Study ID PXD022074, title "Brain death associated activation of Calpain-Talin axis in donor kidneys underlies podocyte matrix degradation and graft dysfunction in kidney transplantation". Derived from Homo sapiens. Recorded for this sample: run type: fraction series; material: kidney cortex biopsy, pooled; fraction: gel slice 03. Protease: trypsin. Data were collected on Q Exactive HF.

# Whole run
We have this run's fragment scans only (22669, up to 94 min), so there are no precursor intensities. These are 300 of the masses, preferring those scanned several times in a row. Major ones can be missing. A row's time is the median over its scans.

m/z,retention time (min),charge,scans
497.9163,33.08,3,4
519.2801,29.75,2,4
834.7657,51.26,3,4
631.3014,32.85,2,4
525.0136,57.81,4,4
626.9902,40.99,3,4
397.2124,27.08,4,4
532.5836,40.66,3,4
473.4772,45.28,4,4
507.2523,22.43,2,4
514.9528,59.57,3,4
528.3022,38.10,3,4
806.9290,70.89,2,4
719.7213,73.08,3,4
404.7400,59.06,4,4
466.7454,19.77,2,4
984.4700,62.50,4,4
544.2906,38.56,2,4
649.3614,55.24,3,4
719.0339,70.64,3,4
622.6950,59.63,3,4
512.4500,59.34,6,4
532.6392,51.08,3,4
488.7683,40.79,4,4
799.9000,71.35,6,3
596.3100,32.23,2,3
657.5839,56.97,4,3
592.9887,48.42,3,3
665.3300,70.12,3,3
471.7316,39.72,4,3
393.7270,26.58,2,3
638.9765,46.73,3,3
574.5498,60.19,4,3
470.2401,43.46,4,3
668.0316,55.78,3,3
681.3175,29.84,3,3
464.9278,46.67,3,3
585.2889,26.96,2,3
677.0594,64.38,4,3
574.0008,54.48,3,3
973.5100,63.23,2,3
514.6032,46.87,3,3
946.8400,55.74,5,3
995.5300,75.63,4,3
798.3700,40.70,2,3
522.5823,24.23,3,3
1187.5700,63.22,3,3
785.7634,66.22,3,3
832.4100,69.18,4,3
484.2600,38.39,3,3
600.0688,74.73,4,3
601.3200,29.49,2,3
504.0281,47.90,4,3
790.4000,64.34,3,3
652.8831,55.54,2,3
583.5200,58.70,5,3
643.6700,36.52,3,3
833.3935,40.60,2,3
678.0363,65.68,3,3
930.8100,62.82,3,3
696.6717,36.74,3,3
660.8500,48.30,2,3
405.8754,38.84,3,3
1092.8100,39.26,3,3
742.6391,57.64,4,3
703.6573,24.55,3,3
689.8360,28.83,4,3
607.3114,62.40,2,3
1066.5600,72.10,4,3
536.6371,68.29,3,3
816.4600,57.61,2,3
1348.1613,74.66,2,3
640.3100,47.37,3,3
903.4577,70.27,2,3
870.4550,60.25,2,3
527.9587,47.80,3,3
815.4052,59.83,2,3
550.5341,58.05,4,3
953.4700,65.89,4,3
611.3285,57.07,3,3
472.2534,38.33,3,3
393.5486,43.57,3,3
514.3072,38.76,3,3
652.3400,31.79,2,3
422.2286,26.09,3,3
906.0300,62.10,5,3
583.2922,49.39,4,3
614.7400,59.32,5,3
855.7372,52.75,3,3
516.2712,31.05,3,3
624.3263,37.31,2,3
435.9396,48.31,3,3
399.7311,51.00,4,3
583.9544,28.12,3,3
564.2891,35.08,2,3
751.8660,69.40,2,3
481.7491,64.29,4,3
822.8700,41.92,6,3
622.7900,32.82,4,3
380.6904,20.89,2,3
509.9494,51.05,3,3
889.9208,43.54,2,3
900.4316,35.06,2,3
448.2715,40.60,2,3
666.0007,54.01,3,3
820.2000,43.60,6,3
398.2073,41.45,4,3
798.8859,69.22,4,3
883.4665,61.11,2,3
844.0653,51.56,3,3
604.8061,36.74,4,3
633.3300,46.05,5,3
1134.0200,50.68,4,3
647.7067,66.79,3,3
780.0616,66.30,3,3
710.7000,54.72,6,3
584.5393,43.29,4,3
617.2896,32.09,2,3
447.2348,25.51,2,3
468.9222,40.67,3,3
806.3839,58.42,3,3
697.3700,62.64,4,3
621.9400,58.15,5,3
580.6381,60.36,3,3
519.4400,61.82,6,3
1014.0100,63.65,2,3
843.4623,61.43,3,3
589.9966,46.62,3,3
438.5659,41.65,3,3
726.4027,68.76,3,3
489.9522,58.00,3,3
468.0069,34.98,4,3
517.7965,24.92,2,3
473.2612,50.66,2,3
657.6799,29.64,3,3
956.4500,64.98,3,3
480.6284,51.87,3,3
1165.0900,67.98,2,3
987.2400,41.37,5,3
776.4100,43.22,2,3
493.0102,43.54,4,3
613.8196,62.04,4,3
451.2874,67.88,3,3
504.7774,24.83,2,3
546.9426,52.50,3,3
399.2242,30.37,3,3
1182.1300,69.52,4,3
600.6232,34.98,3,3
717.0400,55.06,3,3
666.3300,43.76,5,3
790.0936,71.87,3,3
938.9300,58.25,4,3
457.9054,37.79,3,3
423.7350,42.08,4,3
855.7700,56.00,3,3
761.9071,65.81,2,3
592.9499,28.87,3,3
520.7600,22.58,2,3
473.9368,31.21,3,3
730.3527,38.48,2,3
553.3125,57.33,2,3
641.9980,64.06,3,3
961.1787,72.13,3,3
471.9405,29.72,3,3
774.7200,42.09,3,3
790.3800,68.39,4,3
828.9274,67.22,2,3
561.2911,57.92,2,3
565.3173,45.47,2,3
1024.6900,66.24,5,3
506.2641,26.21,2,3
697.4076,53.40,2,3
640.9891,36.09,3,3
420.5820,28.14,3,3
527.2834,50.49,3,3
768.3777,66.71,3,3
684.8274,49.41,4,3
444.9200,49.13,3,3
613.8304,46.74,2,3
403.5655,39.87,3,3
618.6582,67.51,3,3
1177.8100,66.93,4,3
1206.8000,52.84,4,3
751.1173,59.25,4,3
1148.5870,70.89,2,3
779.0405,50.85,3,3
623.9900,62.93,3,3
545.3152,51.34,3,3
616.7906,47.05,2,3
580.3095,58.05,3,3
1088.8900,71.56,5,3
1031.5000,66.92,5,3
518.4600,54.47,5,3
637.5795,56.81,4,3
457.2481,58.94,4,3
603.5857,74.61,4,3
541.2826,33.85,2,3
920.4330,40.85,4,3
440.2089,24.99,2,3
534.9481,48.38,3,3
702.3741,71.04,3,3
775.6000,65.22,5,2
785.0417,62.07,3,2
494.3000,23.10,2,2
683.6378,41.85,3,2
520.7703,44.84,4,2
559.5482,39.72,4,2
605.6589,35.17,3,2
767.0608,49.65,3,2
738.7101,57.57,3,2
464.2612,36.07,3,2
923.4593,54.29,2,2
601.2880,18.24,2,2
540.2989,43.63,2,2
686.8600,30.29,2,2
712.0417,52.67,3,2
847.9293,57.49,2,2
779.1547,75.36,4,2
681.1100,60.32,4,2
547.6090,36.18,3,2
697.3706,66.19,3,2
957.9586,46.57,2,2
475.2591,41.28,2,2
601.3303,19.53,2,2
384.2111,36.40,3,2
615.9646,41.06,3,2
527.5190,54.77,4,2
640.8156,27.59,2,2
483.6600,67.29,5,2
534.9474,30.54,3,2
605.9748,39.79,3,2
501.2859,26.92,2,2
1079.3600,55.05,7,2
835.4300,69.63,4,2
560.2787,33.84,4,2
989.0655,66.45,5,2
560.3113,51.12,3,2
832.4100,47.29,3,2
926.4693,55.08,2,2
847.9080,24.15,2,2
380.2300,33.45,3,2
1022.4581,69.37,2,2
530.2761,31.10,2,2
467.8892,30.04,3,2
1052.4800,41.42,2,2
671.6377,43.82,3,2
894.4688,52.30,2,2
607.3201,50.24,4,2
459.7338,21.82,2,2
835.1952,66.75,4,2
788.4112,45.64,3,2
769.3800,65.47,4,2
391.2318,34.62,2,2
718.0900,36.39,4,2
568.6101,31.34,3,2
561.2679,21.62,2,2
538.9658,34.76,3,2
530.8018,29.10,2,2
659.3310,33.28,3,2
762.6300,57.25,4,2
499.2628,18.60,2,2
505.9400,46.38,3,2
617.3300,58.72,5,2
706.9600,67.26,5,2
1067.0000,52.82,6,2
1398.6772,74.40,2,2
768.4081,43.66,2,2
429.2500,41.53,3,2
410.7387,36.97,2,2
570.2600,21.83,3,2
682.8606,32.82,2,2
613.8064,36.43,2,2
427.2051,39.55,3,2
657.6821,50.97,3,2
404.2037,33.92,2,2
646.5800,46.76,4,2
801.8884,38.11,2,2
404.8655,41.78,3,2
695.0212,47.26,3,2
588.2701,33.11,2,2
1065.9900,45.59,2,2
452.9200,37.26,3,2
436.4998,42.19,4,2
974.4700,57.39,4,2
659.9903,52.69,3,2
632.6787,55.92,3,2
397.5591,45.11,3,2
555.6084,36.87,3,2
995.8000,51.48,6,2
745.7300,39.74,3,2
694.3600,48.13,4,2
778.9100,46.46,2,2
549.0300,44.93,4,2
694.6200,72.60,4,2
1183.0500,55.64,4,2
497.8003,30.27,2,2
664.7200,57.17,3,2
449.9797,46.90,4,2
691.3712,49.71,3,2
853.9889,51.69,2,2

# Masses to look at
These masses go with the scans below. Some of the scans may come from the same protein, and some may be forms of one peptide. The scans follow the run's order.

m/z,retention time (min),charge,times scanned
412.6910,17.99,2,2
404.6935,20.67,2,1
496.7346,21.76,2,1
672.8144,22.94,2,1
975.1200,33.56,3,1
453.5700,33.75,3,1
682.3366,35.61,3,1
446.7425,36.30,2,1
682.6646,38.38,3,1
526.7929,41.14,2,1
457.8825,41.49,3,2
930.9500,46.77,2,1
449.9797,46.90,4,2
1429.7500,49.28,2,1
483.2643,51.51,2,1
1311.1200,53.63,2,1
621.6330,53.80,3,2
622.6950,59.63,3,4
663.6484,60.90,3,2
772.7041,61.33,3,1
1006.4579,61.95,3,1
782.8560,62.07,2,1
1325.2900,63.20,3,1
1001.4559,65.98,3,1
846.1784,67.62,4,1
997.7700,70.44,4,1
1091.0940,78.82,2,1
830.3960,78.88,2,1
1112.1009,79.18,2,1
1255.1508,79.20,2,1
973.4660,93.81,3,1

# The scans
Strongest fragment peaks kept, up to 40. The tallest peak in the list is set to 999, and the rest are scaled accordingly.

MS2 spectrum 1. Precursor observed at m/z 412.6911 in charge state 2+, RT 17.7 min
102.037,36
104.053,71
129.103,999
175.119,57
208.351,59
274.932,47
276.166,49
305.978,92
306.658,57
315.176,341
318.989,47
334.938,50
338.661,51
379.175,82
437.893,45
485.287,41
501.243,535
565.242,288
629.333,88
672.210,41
Ion assignments: 175.119 is y1 +R; 379.175 is y3 +GM[Oxidation]; 565.242 is y5 +AD; 315.176 is y3-CH4SO; 501.243 is y5-CH4SO; 629.333 is y6-CH4SO; 338.661 is y6-NH3^2; 104.053 is immonium M
Candidates:
#1 MKADGM[Oxidation]R - 95%

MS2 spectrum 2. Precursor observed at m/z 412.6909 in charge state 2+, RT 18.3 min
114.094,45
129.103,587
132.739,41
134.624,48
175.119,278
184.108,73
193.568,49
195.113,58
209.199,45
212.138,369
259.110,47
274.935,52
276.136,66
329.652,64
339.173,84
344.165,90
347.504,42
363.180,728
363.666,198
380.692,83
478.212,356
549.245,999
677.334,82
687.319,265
Ion assignments: 175.119 is y1 +R; 363.180 is y3 +GM; 478.212 is y4 +D; 549.245 is y5 +A; 677.334 is y6 +K; 339.173 is y6^2; 276.136 is b2 +M[Oxidation]K; 212.138 is b2-CH4SO; 259.110 is b2-NH3; 380.692 is p-CH4SO^2
Candidates:
#1 M[Oxidation]KADGMR - 99%

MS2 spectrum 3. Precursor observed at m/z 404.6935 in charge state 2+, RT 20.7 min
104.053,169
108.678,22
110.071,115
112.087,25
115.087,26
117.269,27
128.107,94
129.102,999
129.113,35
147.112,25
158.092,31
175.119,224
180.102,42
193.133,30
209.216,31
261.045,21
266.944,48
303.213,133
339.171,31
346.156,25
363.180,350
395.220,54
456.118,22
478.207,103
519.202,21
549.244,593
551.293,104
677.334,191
Against scan 2, this peptide measures about 15.99 Da lighter. The peaks in common include that scan's y1, y3, y4, y5, y6 and y6^2.
Ion assignments: 175.119 is y1 +R; 363.180 is y3 +GM; 478.207 is y4 +D; 549.244 is y5 +A; 677.334 is y6 +K; 339.171 is y6^2; 158.092 is y1-NH3; 346.156 is y3-NH3; 104.053 is immonium M; 112.087 is immonium R-NH3; 129.113 is immonium R
Candidates:
#1 MKADGMR - 99%

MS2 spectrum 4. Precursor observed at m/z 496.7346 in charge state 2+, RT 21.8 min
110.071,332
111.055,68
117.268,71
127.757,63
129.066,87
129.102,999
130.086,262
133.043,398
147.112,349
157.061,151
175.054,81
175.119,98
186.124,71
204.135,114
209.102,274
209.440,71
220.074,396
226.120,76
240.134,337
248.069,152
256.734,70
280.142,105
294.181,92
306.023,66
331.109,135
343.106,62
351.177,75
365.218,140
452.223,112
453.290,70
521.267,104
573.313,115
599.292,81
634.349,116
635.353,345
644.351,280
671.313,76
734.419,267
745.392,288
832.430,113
Ion assignments: 147.112 is y1 +K; 294.181 is y2 +F; 365.218 is y3 +A; 573.313 is y5 +AH; 644.351 is y6 +A; 745.392 is y7 +T; 832.430 is y8 +S; 248.069 is b2 +C[Carbamidomethyl]S; 129.102 is y1-H2O; 130.086 is y1-NH3; 331.109 is b3-H2O; 133.043 is a1; 220.074 is a2; 209.102 is internal AH; 280.142 is internal AAH; 351.177 is internal AAHA; 110.071 is immonium H
Candidates:
#1 C[Carbamidomethyl]STAAHAFK - 99%

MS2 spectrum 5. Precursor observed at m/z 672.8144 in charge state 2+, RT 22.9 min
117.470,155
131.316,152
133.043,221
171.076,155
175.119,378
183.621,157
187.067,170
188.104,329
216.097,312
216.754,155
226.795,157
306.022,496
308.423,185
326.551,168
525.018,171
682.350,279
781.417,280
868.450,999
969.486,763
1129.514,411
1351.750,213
Ion assignments: 175.119 is y1 +R; 682.350 is y5; 781.417 is y6 +V; 868.450 is y7 +S; 969.486 is y8 +T; 216.097 is b2 +NT; 188.104 is a2; 133.043 is immonium C(cam)
Candidates:
#1 NTC[Carbamidomethyl]TSVYTKDR - 99%

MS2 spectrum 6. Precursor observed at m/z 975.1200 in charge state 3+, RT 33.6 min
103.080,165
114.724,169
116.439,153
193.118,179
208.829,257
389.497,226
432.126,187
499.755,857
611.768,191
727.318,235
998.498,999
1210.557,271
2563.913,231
Ion assignments: 998.498 is y10; 499.755 is y10^2; 727.318 is b8
Candidates:
#1 STAPDPGTTGTPDPGTTGTPDPGTTGTTHAR picked at isotope +1 - 60%

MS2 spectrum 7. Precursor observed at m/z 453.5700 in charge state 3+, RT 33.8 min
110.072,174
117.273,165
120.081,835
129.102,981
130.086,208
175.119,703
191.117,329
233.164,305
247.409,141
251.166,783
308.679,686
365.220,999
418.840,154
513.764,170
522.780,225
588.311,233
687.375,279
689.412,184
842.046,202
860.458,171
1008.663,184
Ion assignments: nothing assigned
Candidates: no peptide assigned

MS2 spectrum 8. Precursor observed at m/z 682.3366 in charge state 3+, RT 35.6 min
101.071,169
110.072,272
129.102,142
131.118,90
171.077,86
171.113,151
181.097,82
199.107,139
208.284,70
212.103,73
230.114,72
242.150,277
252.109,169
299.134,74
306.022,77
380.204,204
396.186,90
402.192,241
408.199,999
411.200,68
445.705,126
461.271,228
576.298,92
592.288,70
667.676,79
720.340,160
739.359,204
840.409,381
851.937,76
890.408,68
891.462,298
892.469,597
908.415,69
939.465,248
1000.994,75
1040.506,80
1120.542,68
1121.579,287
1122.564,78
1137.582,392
Ion assignments: 461.271 is y4; 576.298 is y5 +D; 739.359 is y6 +Y; 840.409 is y7 +T; 939.465 is y8 +V; 1040.506 is y9 +T; 1137.582 is y10 +P; 252.109 is b2 +HN; 408.199 is b4 +GV; 592.288 is b6 +PS; 720.340 is b7 +Q; 411.200 is b8^2 +T; 908.415 is b9 +S; 129.102 is y1-H2O; 1120.542 is y10-NH3; 402.192 is b8-H2O^2; 890.408 is b9-H2O; 445.705 is b9-H2O^2; 380.204 is a4; 171.113 is internal PT-CO; 181.097 is internal PT-H2O; 199.107 is internal PT; 212.103 is internal QT-H2O; 230.114 is internal QT; 101.071 is immonium Q; 110.072 is immonium H
Candidates:
#1 HNGVPSQTSPTVTYDSNLK - 99%

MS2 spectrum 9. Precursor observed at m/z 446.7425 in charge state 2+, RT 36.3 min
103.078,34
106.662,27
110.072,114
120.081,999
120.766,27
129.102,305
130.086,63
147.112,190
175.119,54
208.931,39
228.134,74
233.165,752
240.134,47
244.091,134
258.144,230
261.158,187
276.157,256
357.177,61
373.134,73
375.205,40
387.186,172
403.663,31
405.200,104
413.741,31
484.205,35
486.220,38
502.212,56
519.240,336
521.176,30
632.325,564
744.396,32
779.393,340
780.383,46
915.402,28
Ion assignments: 147.112 is y1 +K; 276.157 is y2 +E; 405.200 is y3 +E; 519.240 is y4 +N; 632.325 is y5 +I; 779.393 is y6 +F; 261.158 is b2 +LF; 129.102 is y1-H2O; 130.086 is y1-NH3; 258.144 is y2-H2O; 387.186 is y3-H2O; 502.212 is y4-NH3; 233.165 is a2; 228.134 is internal IN; 244.091 is internal NE; 357.177 is internal INE; 373.134 is internal NEE; 375.205 is internal FIN; 486.220 is internal INEE; 120.081 is immonium F
Candidates:
#1 LFINEEK - 99%

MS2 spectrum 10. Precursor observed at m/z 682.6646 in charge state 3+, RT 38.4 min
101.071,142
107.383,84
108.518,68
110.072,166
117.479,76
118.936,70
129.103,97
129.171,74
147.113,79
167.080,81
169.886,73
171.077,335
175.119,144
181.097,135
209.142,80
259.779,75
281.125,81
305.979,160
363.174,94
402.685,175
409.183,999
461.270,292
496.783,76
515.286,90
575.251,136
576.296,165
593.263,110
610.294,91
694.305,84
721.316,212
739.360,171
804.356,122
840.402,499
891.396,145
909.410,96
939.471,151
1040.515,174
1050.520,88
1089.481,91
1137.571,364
Relative to scan 8, this peptide measures about 0.98 Da heavier. Recurring here: that scan's y4, y5, y6, y7, y8, y9 and y10. Shifted by that mass: scan 8's b4 to 409.183, b6 to 593.263, b7 to 721.316, b9 to 909.410.
Ion assignments: 147.113 is y1 +K; 461.270 is y4 +SNL; 576.296 is y5 +D; 739.360 is y6 +Y; 840.402 is y7 +T; 939.471 is y8 +V; 1040.515 is y9 +T; 1137.571 is y10 +P; 409.183 is b4; 593.263 is b6 +PS; 721.316 is b7 +Q; 909.410 is b9 +TS; 129.103 is y1-H2O; 575.251 is b6-H2O; 804.356 is b8-H2O; 402.685 is b8-H2O^2; 891.396 is b9-H2O; 1089.481 is b11-H2O; 101.071 is immonium Q; 110.072 is immonium H
Candidates:
#1 HN[Deamidated]GVPSQTSPTVTYDSNLK - 95%

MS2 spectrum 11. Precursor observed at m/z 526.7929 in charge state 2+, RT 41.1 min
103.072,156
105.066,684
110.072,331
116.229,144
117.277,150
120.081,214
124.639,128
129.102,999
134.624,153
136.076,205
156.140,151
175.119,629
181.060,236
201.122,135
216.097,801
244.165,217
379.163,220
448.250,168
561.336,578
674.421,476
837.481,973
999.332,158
Ion assignments: 175.119 is y1 +R; 448.250 is y4 +SVS; 561.336 is y5 +L; 674.421 is y6 +I; 837.481 is y7 +Y; 216.097 is b2 +SQ; 379.163 is b3 +Y; 201.122 is internal LS; 136.076 is immonium Y
Candidates:
#1 SQYILSVSR - 99%

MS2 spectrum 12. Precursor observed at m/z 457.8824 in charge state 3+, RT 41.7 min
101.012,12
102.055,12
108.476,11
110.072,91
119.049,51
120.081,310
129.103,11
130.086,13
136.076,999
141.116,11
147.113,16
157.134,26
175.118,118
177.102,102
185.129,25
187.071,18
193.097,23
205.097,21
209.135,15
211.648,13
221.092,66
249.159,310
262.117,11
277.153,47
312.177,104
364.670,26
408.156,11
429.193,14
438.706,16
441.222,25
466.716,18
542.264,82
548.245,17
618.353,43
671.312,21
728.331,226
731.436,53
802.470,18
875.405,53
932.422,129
Ion assignments: 175.118 is y1 +R; 312.177 is y2 +H; 441.222 is y3 +E; 542.264 is y4 +T; 671.312 is y5 +E; 728.331 is y6 +G; 364.670 is y6^2; 875.405 is y7 +F; 932.422 is y8 +G; 466.716 is y8^2; 548.245 is y9^2 +Y; 277.153 is b2 +YL; 429.193 is y7-H2O^2; 249.159 is a2; 177.102 is internal GF-CO; 187.071 is internal GE; 193.097 is internal YG-CO; 205.097 is internal GF; 221.092 is internal YG; 262.117 is internal GFG; 102.055 is immonium E; 110.072 is immonium H; 120.081 is immonium F; 136.076 is immonium Y
Candidates:
#1 YLYGFGETEHR - 99%

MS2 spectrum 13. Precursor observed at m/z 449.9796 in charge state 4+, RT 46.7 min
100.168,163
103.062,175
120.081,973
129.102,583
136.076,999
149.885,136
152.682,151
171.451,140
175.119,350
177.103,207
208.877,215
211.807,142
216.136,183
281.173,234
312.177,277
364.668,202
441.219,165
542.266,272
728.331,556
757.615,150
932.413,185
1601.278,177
Compared with scan 12, this peptide measures about 425.26 Da heavier. The peaks in common include that scan's y1, y2, y3, y4, y6, y6^2 and y8.
Ion assignments: 175.119 is y1 +R; 312.177 is y2 +H; 441.219 is y3 +E; 542.266 is y4 +T; 728.331 is y6 +GE; 364.668 is y6^2; 932.413 is y8 +GF; 216.136 is internal SK; 120.081 is immonium F; 136.076 is immonium Y
Candidates:
#1 LPSKYLYGFGETEHR - 90%

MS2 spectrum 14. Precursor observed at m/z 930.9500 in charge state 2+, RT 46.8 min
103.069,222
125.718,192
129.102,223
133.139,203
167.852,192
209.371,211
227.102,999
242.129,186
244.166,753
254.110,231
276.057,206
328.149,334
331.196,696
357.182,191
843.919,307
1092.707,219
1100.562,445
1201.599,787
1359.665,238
Ion assignments: 244.166 is y2 +PK; 331.196 is y3 +S; 1100.562 is y10; 1201.599 is y11 +T; 1359.665 is y13 +GT; 843.919 is y16^2 +PET; 129.102 is y1-H2O; 254.110 is b3-H2O; 227.102 is internal PE; 328.149 is internal PET
Candidates:
#1 SSPETGTTGDVAWQISPK - 90%

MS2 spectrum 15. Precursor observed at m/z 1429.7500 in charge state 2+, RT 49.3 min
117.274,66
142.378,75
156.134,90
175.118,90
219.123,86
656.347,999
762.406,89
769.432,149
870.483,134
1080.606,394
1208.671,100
Ion assignments: 175.118 is y1 +R; 656.347 is y5; 769.432 is y6 +L; 870.483 is y7 +T; 1080.606 is y9 +PL; 1208.671 is y10 +Q; 762.406 is b7-NH3
Candidates:
#1 QQQPLALTQQEQQQQPLTLPQQQR picked at isotope +1 - 65%

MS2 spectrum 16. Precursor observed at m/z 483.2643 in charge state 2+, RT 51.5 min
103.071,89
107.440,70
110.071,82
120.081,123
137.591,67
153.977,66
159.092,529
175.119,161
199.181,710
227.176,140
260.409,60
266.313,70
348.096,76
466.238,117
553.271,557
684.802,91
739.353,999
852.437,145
Ion assignments: 175.119 is y1 +R; 466.238 is y4 +GFS; 553.271 is y5 +S; 739.353 is y6 +W; 852.437 is y7 +L; 227.176 is b2 +IL; 199.181 is a2; 120.081 is immonium F; 159.092 is immonium W
Candidates:
#1 ILWSGFSR - 99%

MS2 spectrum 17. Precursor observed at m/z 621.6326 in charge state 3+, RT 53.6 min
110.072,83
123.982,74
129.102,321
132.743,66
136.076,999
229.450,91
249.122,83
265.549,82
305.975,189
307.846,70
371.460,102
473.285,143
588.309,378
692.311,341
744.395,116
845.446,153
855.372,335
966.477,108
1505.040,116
Ion assignments: 473.285 is y4; 588.309 is y5 +D; 744.395 is y7 +GV; 845.446 is y8 +T; 692.311 is b5; 855.372 is b6 +Y; 136.076 is immonium Y
Candidates:
#1 ARWYDYYTGVDINAR - 90%

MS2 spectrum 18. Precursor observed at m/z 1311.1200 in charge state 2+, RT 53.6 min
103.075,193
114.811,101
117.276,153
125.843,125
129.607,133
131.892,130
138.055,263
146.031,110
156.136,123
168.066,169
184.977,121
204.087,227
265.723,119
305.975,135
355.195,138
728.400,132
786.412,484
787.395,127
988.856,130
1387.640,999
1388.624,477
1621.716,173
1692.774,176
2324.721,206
Ion assignments: 786.412 is y7; 1387.640 is y12; 1621.716 is y14 +SF; 1692.774 is y15 +A
Candidates:
#1 ETGLQGTQLASFPDTC[Carbamidomethyl]QPASLNER picked at isotope +1 - 55%

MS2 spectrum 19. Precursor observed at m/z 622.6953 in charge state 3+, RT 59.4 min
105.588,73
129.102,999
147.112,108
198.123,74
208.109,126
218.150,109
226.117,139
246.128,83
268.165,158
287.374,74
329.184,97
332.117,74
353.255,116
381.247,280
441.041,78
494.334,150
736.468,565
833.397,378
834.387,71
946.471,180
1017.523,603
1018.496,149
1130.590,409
Ion assignments: 147.112 is y1 +K; 218.150 is y2 +A; 833.397 is y7; 946.471 is y8 +L; 1017.523 is y9 +A; 1130.590 is y10 +I; 736.468 is b7; 129.102 is y1-H2O; 329.184 is y3-H2O; 226.117 is b2-NH3; 268.165 is internal PLG; 381.247 is internal PLGL; 494.334 is internal PLGLI
Candidates:
#1 KNPLGLIIALDENKEAK - 90%

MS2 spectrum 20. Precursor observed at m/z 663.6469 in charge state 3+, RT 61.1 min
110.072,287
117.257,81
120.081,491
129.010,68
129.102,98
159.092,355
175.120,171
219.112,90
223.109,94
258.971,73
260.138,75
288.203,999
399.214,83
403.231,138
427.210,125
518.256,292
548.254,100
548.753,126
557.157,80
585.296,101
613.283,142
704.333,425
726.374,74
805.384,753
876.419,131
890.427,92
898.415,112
Ion assignments: 175.120 is y1 +R; 288.203 is y2 +L; 403.231 is y3 +D; 518.256 is y4 +D; 704.333 is y5 +W; 805.384 is y6 +T; 876.419 is y7 +A; 219.112 is b2 +FA; 427.210 is b4 +AH; 613.283 is b5 +W; 726.374 is b6 +L; 898.415 is b8 +GD; 548.254 is b10-H2O^2; 548.753 is b10-NH3^2; 399.214 is a4; 585.296 is a5; 110.072 is immonium H; 120.081 is immonium F; 159.092 is immonium W
Candidates:
#1 FAAHWLGDNTATWDDLR - 99%

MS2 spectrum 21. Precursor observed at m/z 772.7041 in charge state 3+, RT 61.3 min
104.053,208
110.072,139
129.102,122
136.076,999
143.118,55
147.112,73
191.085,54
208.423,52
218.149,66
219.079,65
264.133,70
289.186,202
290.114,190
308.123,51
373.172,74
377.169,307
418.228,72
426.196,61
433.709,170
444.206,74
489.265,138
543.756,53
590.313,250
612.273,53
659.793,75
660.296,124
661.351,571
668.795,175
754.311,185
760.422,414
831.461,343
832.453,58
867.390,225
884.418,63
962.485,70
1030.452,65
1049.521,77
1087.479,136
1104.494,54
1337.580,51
Ion assignments: 147.112 is y1 +K; 218.149 is y2 +A; 289.186 is y3 +A; 418.228 is y4 +E; 489.265 is y5 +A; 590.313 is y6 +T; 661.351 is y7 +A; 760.422 is y8 +V; 831.461 is y9 +A; 962.485 is y10 +M; 1049.521 is y11 +S; 884.418 is b7; 1104.494 is b9 +YG; 129.102 is y1-H2O; 754.311 is b6-NH3; 377.169 is b6-H2O^2; 867.390 is b7-NH3; 433.709 is b7-H2O^2; 1030.452 is b8-NH3; 1087.479 is b9-NH3; 543.756 is b9-H2O^2; 1337.580 is b11-NH3; 668.795 is b11-H2O^2; 264.133 is a2; 191.085 is internal SM-CO; 219.079 is internal SM; 290.114 is internal SMA; 308.123 is internal GYS; 373.172 is internal ATAE; 104.053 is immonium M; 110.072 is immonium H; 136.076 is immonium Y
Candidates:
#1 QYDIHNLYGYSMAVATAEAAK - 99%

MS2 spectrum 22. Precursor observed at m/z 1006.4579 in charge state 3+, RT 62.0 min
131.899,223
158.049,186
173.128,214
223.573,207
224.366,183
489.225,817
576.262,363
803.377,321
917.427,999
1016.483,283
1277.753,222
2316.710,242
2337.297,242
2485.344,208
Ion assignments: 489.225 is y4; 576.262 is y5 +S; 803.377 is y8 +GAV; 917.427 is y9 +N; 1016.483 is y10 +V; 173.128 is a2
Candidates:
#1 SLKFDGM[Oxidation]WIDMNEPSSFVNGAVSPGC[Carbamidomethyl]R - 30%
#2 SLKFDGMWIDM[Oxidation]NEPSSFVNGAVSPGC[Carbamidomethyl]R - 30%

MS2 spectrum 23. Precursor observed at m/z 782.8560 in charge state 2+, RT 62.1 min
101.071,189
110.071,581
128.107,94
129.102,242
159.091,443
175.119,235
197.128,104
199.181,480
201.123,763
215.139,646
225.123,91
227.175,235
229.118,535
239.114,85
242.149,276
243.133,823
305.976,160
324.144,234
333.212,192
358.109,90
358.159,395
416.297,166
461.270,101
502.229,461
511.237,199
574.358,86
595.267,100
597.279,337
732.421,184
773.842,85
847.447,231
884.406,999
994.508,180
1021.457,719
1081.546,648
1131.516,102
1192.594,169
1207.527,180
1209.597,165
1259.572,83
Ion assignments: 175.119 is y1 +R; 597.279 is y5; 884.406 is y7 +TW; 1021.457 is y8 +H; 511.237 is y8^2; 229.118 is b2 +DL; 358.159 is b3 +E; 502.229 is y8-H2O^2; 595.267 is y9-H2O^2; 201.123 is a2; 773.842 is p-H2O^2; 239.114 is internal HT; 324.144 is internal WH; 110.071 is immonium H; 159.091 is immonium W
Candidates:
#1 DLEWHTWGMFSR - 99%
Likely interfering peptide: ELLQSFDSALQSVK/2 at m/z 782.91, with 243.133 is b2; 333.212 is y3; 461.270 is y4; 732.421 is y7; 847.447 is y8; 1081.546 is y10

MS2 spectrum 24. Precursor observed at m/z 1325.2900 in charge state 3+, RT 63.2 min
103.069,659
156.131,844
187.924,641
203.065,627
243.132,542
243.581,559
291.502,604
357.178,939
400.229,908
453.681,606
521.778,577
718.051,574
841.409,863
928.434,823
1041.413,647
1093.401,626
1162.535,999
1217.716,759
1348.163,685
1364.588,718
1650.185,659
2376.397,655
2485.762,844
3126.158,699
Ion assignments: 400.229 is y4; 841.409 is y8; 928.434 is y9 +S; 1162.535 is y11 +SF; 1364.588 is y13 +SD; 243.132 is b2 +IE; 357.178 is b3 +N
Candidates:
#1 IENVATSIFVTHQEPTPEGDGSWISDSFSPESQPGAR picked at isotope +1 - 55%

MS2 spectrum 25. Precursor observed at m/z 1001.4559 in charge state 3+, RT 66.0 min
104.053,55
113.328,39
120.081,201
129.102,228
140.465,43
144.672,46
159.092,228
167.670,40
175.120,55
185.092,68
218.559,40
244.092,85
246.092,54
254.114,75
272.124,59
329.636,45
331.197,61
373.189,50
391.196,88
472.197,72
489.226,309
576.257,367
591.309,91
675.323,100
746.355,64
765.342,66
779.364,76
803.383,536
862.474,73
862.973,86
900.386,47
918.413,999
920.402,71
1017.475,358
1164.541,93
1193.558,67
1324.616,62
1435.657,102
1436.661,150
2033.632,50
Ion assignments: 175.120 is y1 +R; 489.226 is y4 +PGC[Carbamidomethyl]; 576.257 is y5 +S; 675.323 is y6 +V; 746.355 is y7 +A; 803.383 is y8 +G; 918.413 is y9 +N[Deamidated]; 1017.475 is y10 +V; 1164.541 is y11 +F; 1435.657 is y14 +PSS; 591.309 is b5; 779.364 is b7 +GM; 1193.558 is b10 +WID; 1324.616 is b11 +M; 472.197 is y4-NH3; 900.386 is y9-H2O; 185.092 is internal PS; 244.092 is internal NE; 246.092 is internal MN; 254.114 is internal PSS-H2O; 272.124 is internal PSS; 391.196 is internal KFD; 104.053 is immonium M; 120.081 is immonium F; 159.092 is immonium W; 1436.661 is y14 iso1
Candidates:
#1 SLKFDGMWIDMNEPSSFVN[Deamidated]GAVSPGC[Carbamidomethyl]R - 99%

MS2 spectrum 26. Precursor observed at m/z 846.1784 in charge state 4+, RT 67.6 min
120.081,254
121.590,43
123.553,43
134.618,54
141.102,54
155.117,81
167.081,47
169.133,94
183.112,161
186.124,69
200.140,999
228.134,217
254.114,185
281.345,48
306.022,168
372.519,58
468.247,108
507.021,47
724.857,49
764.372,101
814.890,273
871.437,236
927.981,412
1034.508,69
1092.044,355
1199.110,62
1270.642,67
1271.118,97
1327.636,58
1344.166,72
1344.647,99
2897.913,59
Ion assignments: 468.247 is y7^2; 1327.636 is y10 +YQT; 764.372 is y12^2 +AE; 814.890 is y13^2 +T; 871.437 is y14^2 +L; 927.981 is y15^2 +L; 1092.044 is y18^2 +DNV; 1270.642 is y22^2; 1344.166 is y23^2 +F; 228.134 is b2 +NL; 200.140 is a2; 120.081 is immonium F
Candidates:
#1 NLPSSPVFGSNVDNVLLTAEYQTSNRFHFK - 90%

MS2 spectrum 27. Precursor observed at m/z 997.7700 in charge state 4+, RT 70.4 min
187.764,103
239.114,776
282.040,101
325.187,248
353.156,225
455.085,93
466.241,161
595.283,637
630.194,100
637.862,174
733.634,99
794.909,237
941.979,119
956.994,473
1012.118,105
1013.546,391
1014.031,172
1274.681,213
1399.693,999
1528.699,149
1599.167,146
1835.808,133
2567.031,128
Ion assignments: 1274.681 is y11; 637.862 is y11^2; 794.909 is b13^2; 956.994 is b16^2 +PLN; 1013.546 is b17^2 +I; 325.187 is internal PLN
Candidates:
#1 IYDPNKNRYEVPVPLNIPSMPSSTPEGQLYDVLIK picked at isotope +1 - 60%

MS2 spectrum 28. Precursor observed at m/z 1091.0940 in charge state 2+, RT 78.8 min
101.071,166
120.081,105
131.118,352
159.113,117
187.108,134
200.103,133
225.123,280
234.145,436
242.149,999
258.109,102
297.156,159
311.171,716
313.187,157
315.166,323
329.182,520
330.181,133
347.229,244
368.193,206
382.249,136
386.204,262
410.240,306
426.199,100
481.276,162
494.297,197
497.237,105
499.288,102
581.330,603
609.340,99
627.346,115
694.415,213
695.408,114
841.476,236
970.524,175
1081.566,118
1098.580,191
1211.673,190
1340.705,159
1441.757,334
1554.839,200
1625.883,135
Ion assignments: 234.145 is y2 +SK; 347.229 is y3 +I; 494.297 is y4 +F; 581.330 is y5 +S; 694.415 is y6 +I; 1098.580 is y9 +QEF; 1441.757 is y12 +TEI; 1554.839 is y13 +L; 1625.883 is y14 +A; 242.149 is b2 +LQ; 329.182 is b3 +S; 627.346 is b6 +VQA; 841.476 is b8 +LT; 970.524 is b9 +E; 1211.673 is b11 +IQ; 1340.705 is b12 +E; 1081.566 is y9-NH3; 225.123 is b2-NH3; 311.171 is b3-H2O; 410.240 is b4-H2O; 609.340 is b6-H2O; 159.113 is internal SV-CO; 187.108 is internal SV; 200.103 is internal QA; 258.109 is internal QE; 297.156 is internal QSV-H2O; 313.187 is internal QAL; 315.166 is internal QSV; 386.204 is internal SVQA; 101.071 is immonium Q; 120.081 is immonium F
Candidates:
#1 LQSVQALTEIQEFISFISK - 99%

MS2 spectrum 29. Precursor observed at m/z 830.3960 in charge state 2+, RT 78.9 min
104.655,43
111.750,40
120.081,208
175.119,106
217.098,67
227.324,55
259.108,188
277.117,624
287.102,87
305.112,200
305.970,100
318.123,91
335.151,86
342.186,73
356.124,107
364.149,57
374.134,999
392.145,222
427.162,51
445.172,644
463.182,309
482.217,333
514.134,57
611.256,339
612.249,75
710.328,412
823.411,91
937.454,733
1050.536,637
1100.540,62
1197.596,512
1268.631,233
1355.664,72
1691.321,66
Ion assignments: 175.119 is y1 +R; 335.151 is y2 +C[Carbamidomethyl]; 482.217 is y3 +F; 611.256 is y4 +E; 710.328 is y5 +V; 823.411 is y6 +L; 937.454 is y7 +N; 1050.536 is y8 +I; 1197.596 is y9 +F; 1268.631 is y10 +A; 1355.664 is y11 +S; 305.112 is b2 +[Acetyl]-DF; 392.145 is b3 +S; 463.182 is b4 +A; 318.123 is y2-NH3; 287.102 is b2-H2O; 374.134 is b3-H2O; 445.172 is b4-H2O; 277.117 is a2; 364.149 is a3; 120.081 is immonium F
Candidates:
#1 [Acetyl]-DFSAFINLVEFC[Carbamidomethyl]R - 85%

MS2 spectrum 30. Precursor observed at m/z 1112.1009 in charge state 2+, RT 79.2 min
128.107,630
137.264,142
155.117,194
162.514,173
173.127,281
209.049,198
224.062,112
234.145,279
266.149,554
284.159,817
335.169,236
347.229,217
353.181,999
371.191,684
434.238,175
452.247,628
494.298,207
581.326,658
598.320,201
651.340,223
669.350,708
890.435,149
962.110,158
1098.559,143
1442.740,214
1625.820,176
Ion assignments: 234.145 is y2 +SK; 347.229 is y3 +I; 494.298 is y4 +F; 581.326 is y5 +S; 284.159 is b2 +[Acetyl]-LQ; 371.191 is b3 +S; 598.320 is b5 +VQ; 669.350 is b6 +A; 266.149 is b2-H2O; 353.181 is b3-H2O; 452.247 is b4-H2O; 651.340 is b6-H2O; 1625.820 is b14-NH3; 128.107 is a1
Candidates:
#1 [Acetyl]-LQSVQALTEIQEFISFISK - 40%

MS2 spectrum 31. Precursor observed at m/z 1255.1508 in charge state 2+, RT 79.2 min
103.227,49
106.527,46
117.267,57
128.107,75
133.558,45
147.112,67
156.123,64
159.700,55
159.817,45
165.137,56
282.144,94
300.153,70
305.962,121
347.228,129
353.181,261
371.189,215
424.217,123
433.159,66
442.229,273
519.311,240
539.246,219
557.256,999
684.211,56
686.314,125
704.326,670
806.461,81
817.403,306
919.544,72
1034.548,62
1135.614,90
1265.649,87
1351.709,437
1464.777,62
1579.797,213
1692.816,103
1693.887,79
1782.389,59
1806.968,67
Ion assignments: 147.112 is y1 +K; 347.228 is y3 +SI; 519.311 is y5 +TA; 806.461 is y8 +SSL; 919.544 is y9 +L; 1135.614 is y11 +TD; 1351.709 is y13 +SE; 1464.777 is y14 +I; 1579.797 is y15 +D; 1034.548 is y19^2; 300.153 is b3 +[Acetyl]-LGS; 371.189 is b4 +A; 442.229 is b5 +A; 557.256 is b6 +D; 704.326 is b7 +F; 817.403 is b8 +L; 282.144 is b3-H2O; 353.181 is b4-H2O; 424.217 is b5-H2O; 539.246 is b6-H2O; 686.314 is b7-H2O; 128.107 is a1; 433.159 is internal SETD
Candidates:
#1 [Acetyl]-LGSAADFLLDISETDLSSLTASIK - 90%

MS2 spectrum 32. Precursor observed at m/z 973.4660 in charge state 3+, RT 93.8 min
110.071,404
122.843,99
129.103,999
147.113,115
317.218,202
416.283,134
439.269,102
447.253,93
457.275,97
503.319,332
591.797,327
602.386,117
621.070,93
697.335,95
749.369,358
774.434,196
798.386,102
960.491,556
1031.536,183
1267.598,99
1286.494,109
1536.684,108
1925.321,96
Ion assignments: 147.113 is y1 +K; 317.218 is y3 +GI; 416.283 is y4 +V; 503.319 is y5 +S; 602.386 is y6 +V; 774.434 is y8 +GD; 960.491 is y10 +GE; 1031.536 is y11 +A; 1536.684 is y15; 457.275 is b5; 591.797 is b11^2; 749.369 is b14^2 +TVD; 129.103 is y1-H2O; 439.269 is b5-H2O; 110.071 is immonium H
Candidates:
#1 SGLKANEPTHFTVDC[Carbamidomethyl]TEAGEGDVSVGIK - 90%

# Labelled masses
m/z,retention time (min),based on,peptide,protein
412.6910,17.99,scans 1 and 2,M[Oxidation]KADGMR,MGAM
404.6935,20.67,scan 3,MKADGMR,MGAM
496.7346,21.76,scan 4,C[Carbamidomethyl]STAAHAFK,CASR
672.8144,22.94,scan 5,NTC[Carbamidomethyl]TSVYTKDR,PRKDC
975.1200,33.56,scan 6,STAPDPGTTGTPDPGTTGTPDPGTTGTTHAR picked at isotope +1 (uncertain),"MGAM, if the peptide is right"
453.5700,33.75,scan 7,no label,-
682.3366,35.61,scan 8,HNGVPSQTSPTVTYDSNLK,MGAM
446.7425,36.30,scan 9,LFINEEK,CASR
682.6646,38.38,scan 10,HN[Deamidated]GVPSQTSPTVTYDSNLK,MGAM
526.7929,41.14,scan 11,SQYILSVSR,KMO
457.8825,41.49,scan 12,YLYGFGETEHR,MGAM
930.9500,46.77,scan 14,SSPETGTTGDVAWQISPK,PRUNE2
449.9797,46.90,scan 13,LPSKYLYGFGETEHR,MGAM
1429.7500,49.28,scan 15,QQQPLALTQQEQQQQPLTLPQQQR picked at isotope +1 (uncertain),"CASR, if the peptide is right"
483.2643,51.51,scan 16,ILWSGFSR,CASR
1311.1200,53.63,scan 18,ETGLQGTQLASFPDTC[Carbamidomethyl]QPASLNER picked at isotope +1 (uncertain),"PRUNE2, if the peptide is right"
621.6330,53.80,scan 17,ARWYDYYTGVDINAR,MGAM
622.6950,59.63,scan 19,KNPLGLIIALDENKEAK,MGAM
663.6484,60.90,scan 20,FAAHWLGDNTATWDDLR,MGAM
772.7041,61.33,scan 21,QYDIHNLYGYSMAVATAEAAK,MGAM
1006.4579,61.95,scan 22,SLKFDGM[Oxidation]WIDMNEPSSFVNGAVSPGC[Carbamidomethyl]R (only a guess),"MGAM, if the peptide is right"
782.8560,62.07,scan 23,DLEWHTWGMFSR,MGAM
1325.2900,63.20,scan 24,IENVATSIFVTHQEPTPEGDGSWISDSFSPESQPGAR picked at isotope +1 (uncertain),"PRUNE2, if the peptide is right"
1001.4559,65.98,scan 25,SLKFDGMWIDMNEPSSFVN[Deamidated]GAVSPGC[Carbamidomethyl]R,MGAM
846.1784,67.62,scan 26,NLPSSPVFGSNVDNVLLTAEYQTSNRFHFK,MGAM
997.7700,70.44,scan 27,IYDPNKNRYEVPVPLNIPSMPSSTPEGQLYDVLIK picked at isotope +1 (uncertain),"MGAM, if the peptide is right"
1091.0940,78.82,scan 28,LQSVQALTEIQEFISFISK,PRKDC
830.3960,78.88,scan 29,[Acetyl]-DFSAFINLVEFC[Carbamidomethyl]R,PRKDC
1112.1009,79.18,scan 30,[Acetyl]-LQSVQALTEIQEFISFISK (only a guess),"PRKDC, if the peptide is right"
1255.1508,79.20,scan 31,[Acetyl]-LGSAADFLLDISETDLSSLTASIK,FLNB
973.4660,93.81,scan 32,SGLKANEPTHFTVDC[Carbamidomethyl]TEAGEGDVSVGIK,FLNB

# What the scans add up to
- Scans 1, 2, 3, 8, 10, 12, 13, 17, 19, 20, 21, 23, 25 and 26: 11 peptides of Maltase-glucoamylase (MGAM, O43451). These scans cover residues 157-186, 579-599, 621-637, 835-851, 917-935, 1126-1140, 1145-1156, 1305-1311, 1411-1437 and 1680-1694 of its 2753 residues. Scans 6, 22 and 27 may belong here too.
- Scans 4, 9 and 16: 3 peptides of Extracellular calcium-sensing receptor (CASR, P41180). These scans cover residues 521-535 and 874-882 of its 1078 residues. Scan 15 may belong here too.
- Scans 5, 28 and 29: 3 peptides of DNA-dependent protein kinase catalytic subunit (PRKDC, P78527). These scans cover residues 109-119, 619-631 and 3129-3147 of its 4128 residues. Scan 30 may belong here too.
- Scans 31 and 32: 2 peptides of Filamin-B (FLNB, O75369). These scans cover residues 755-782 and 1920-1943 of its 2602 residues.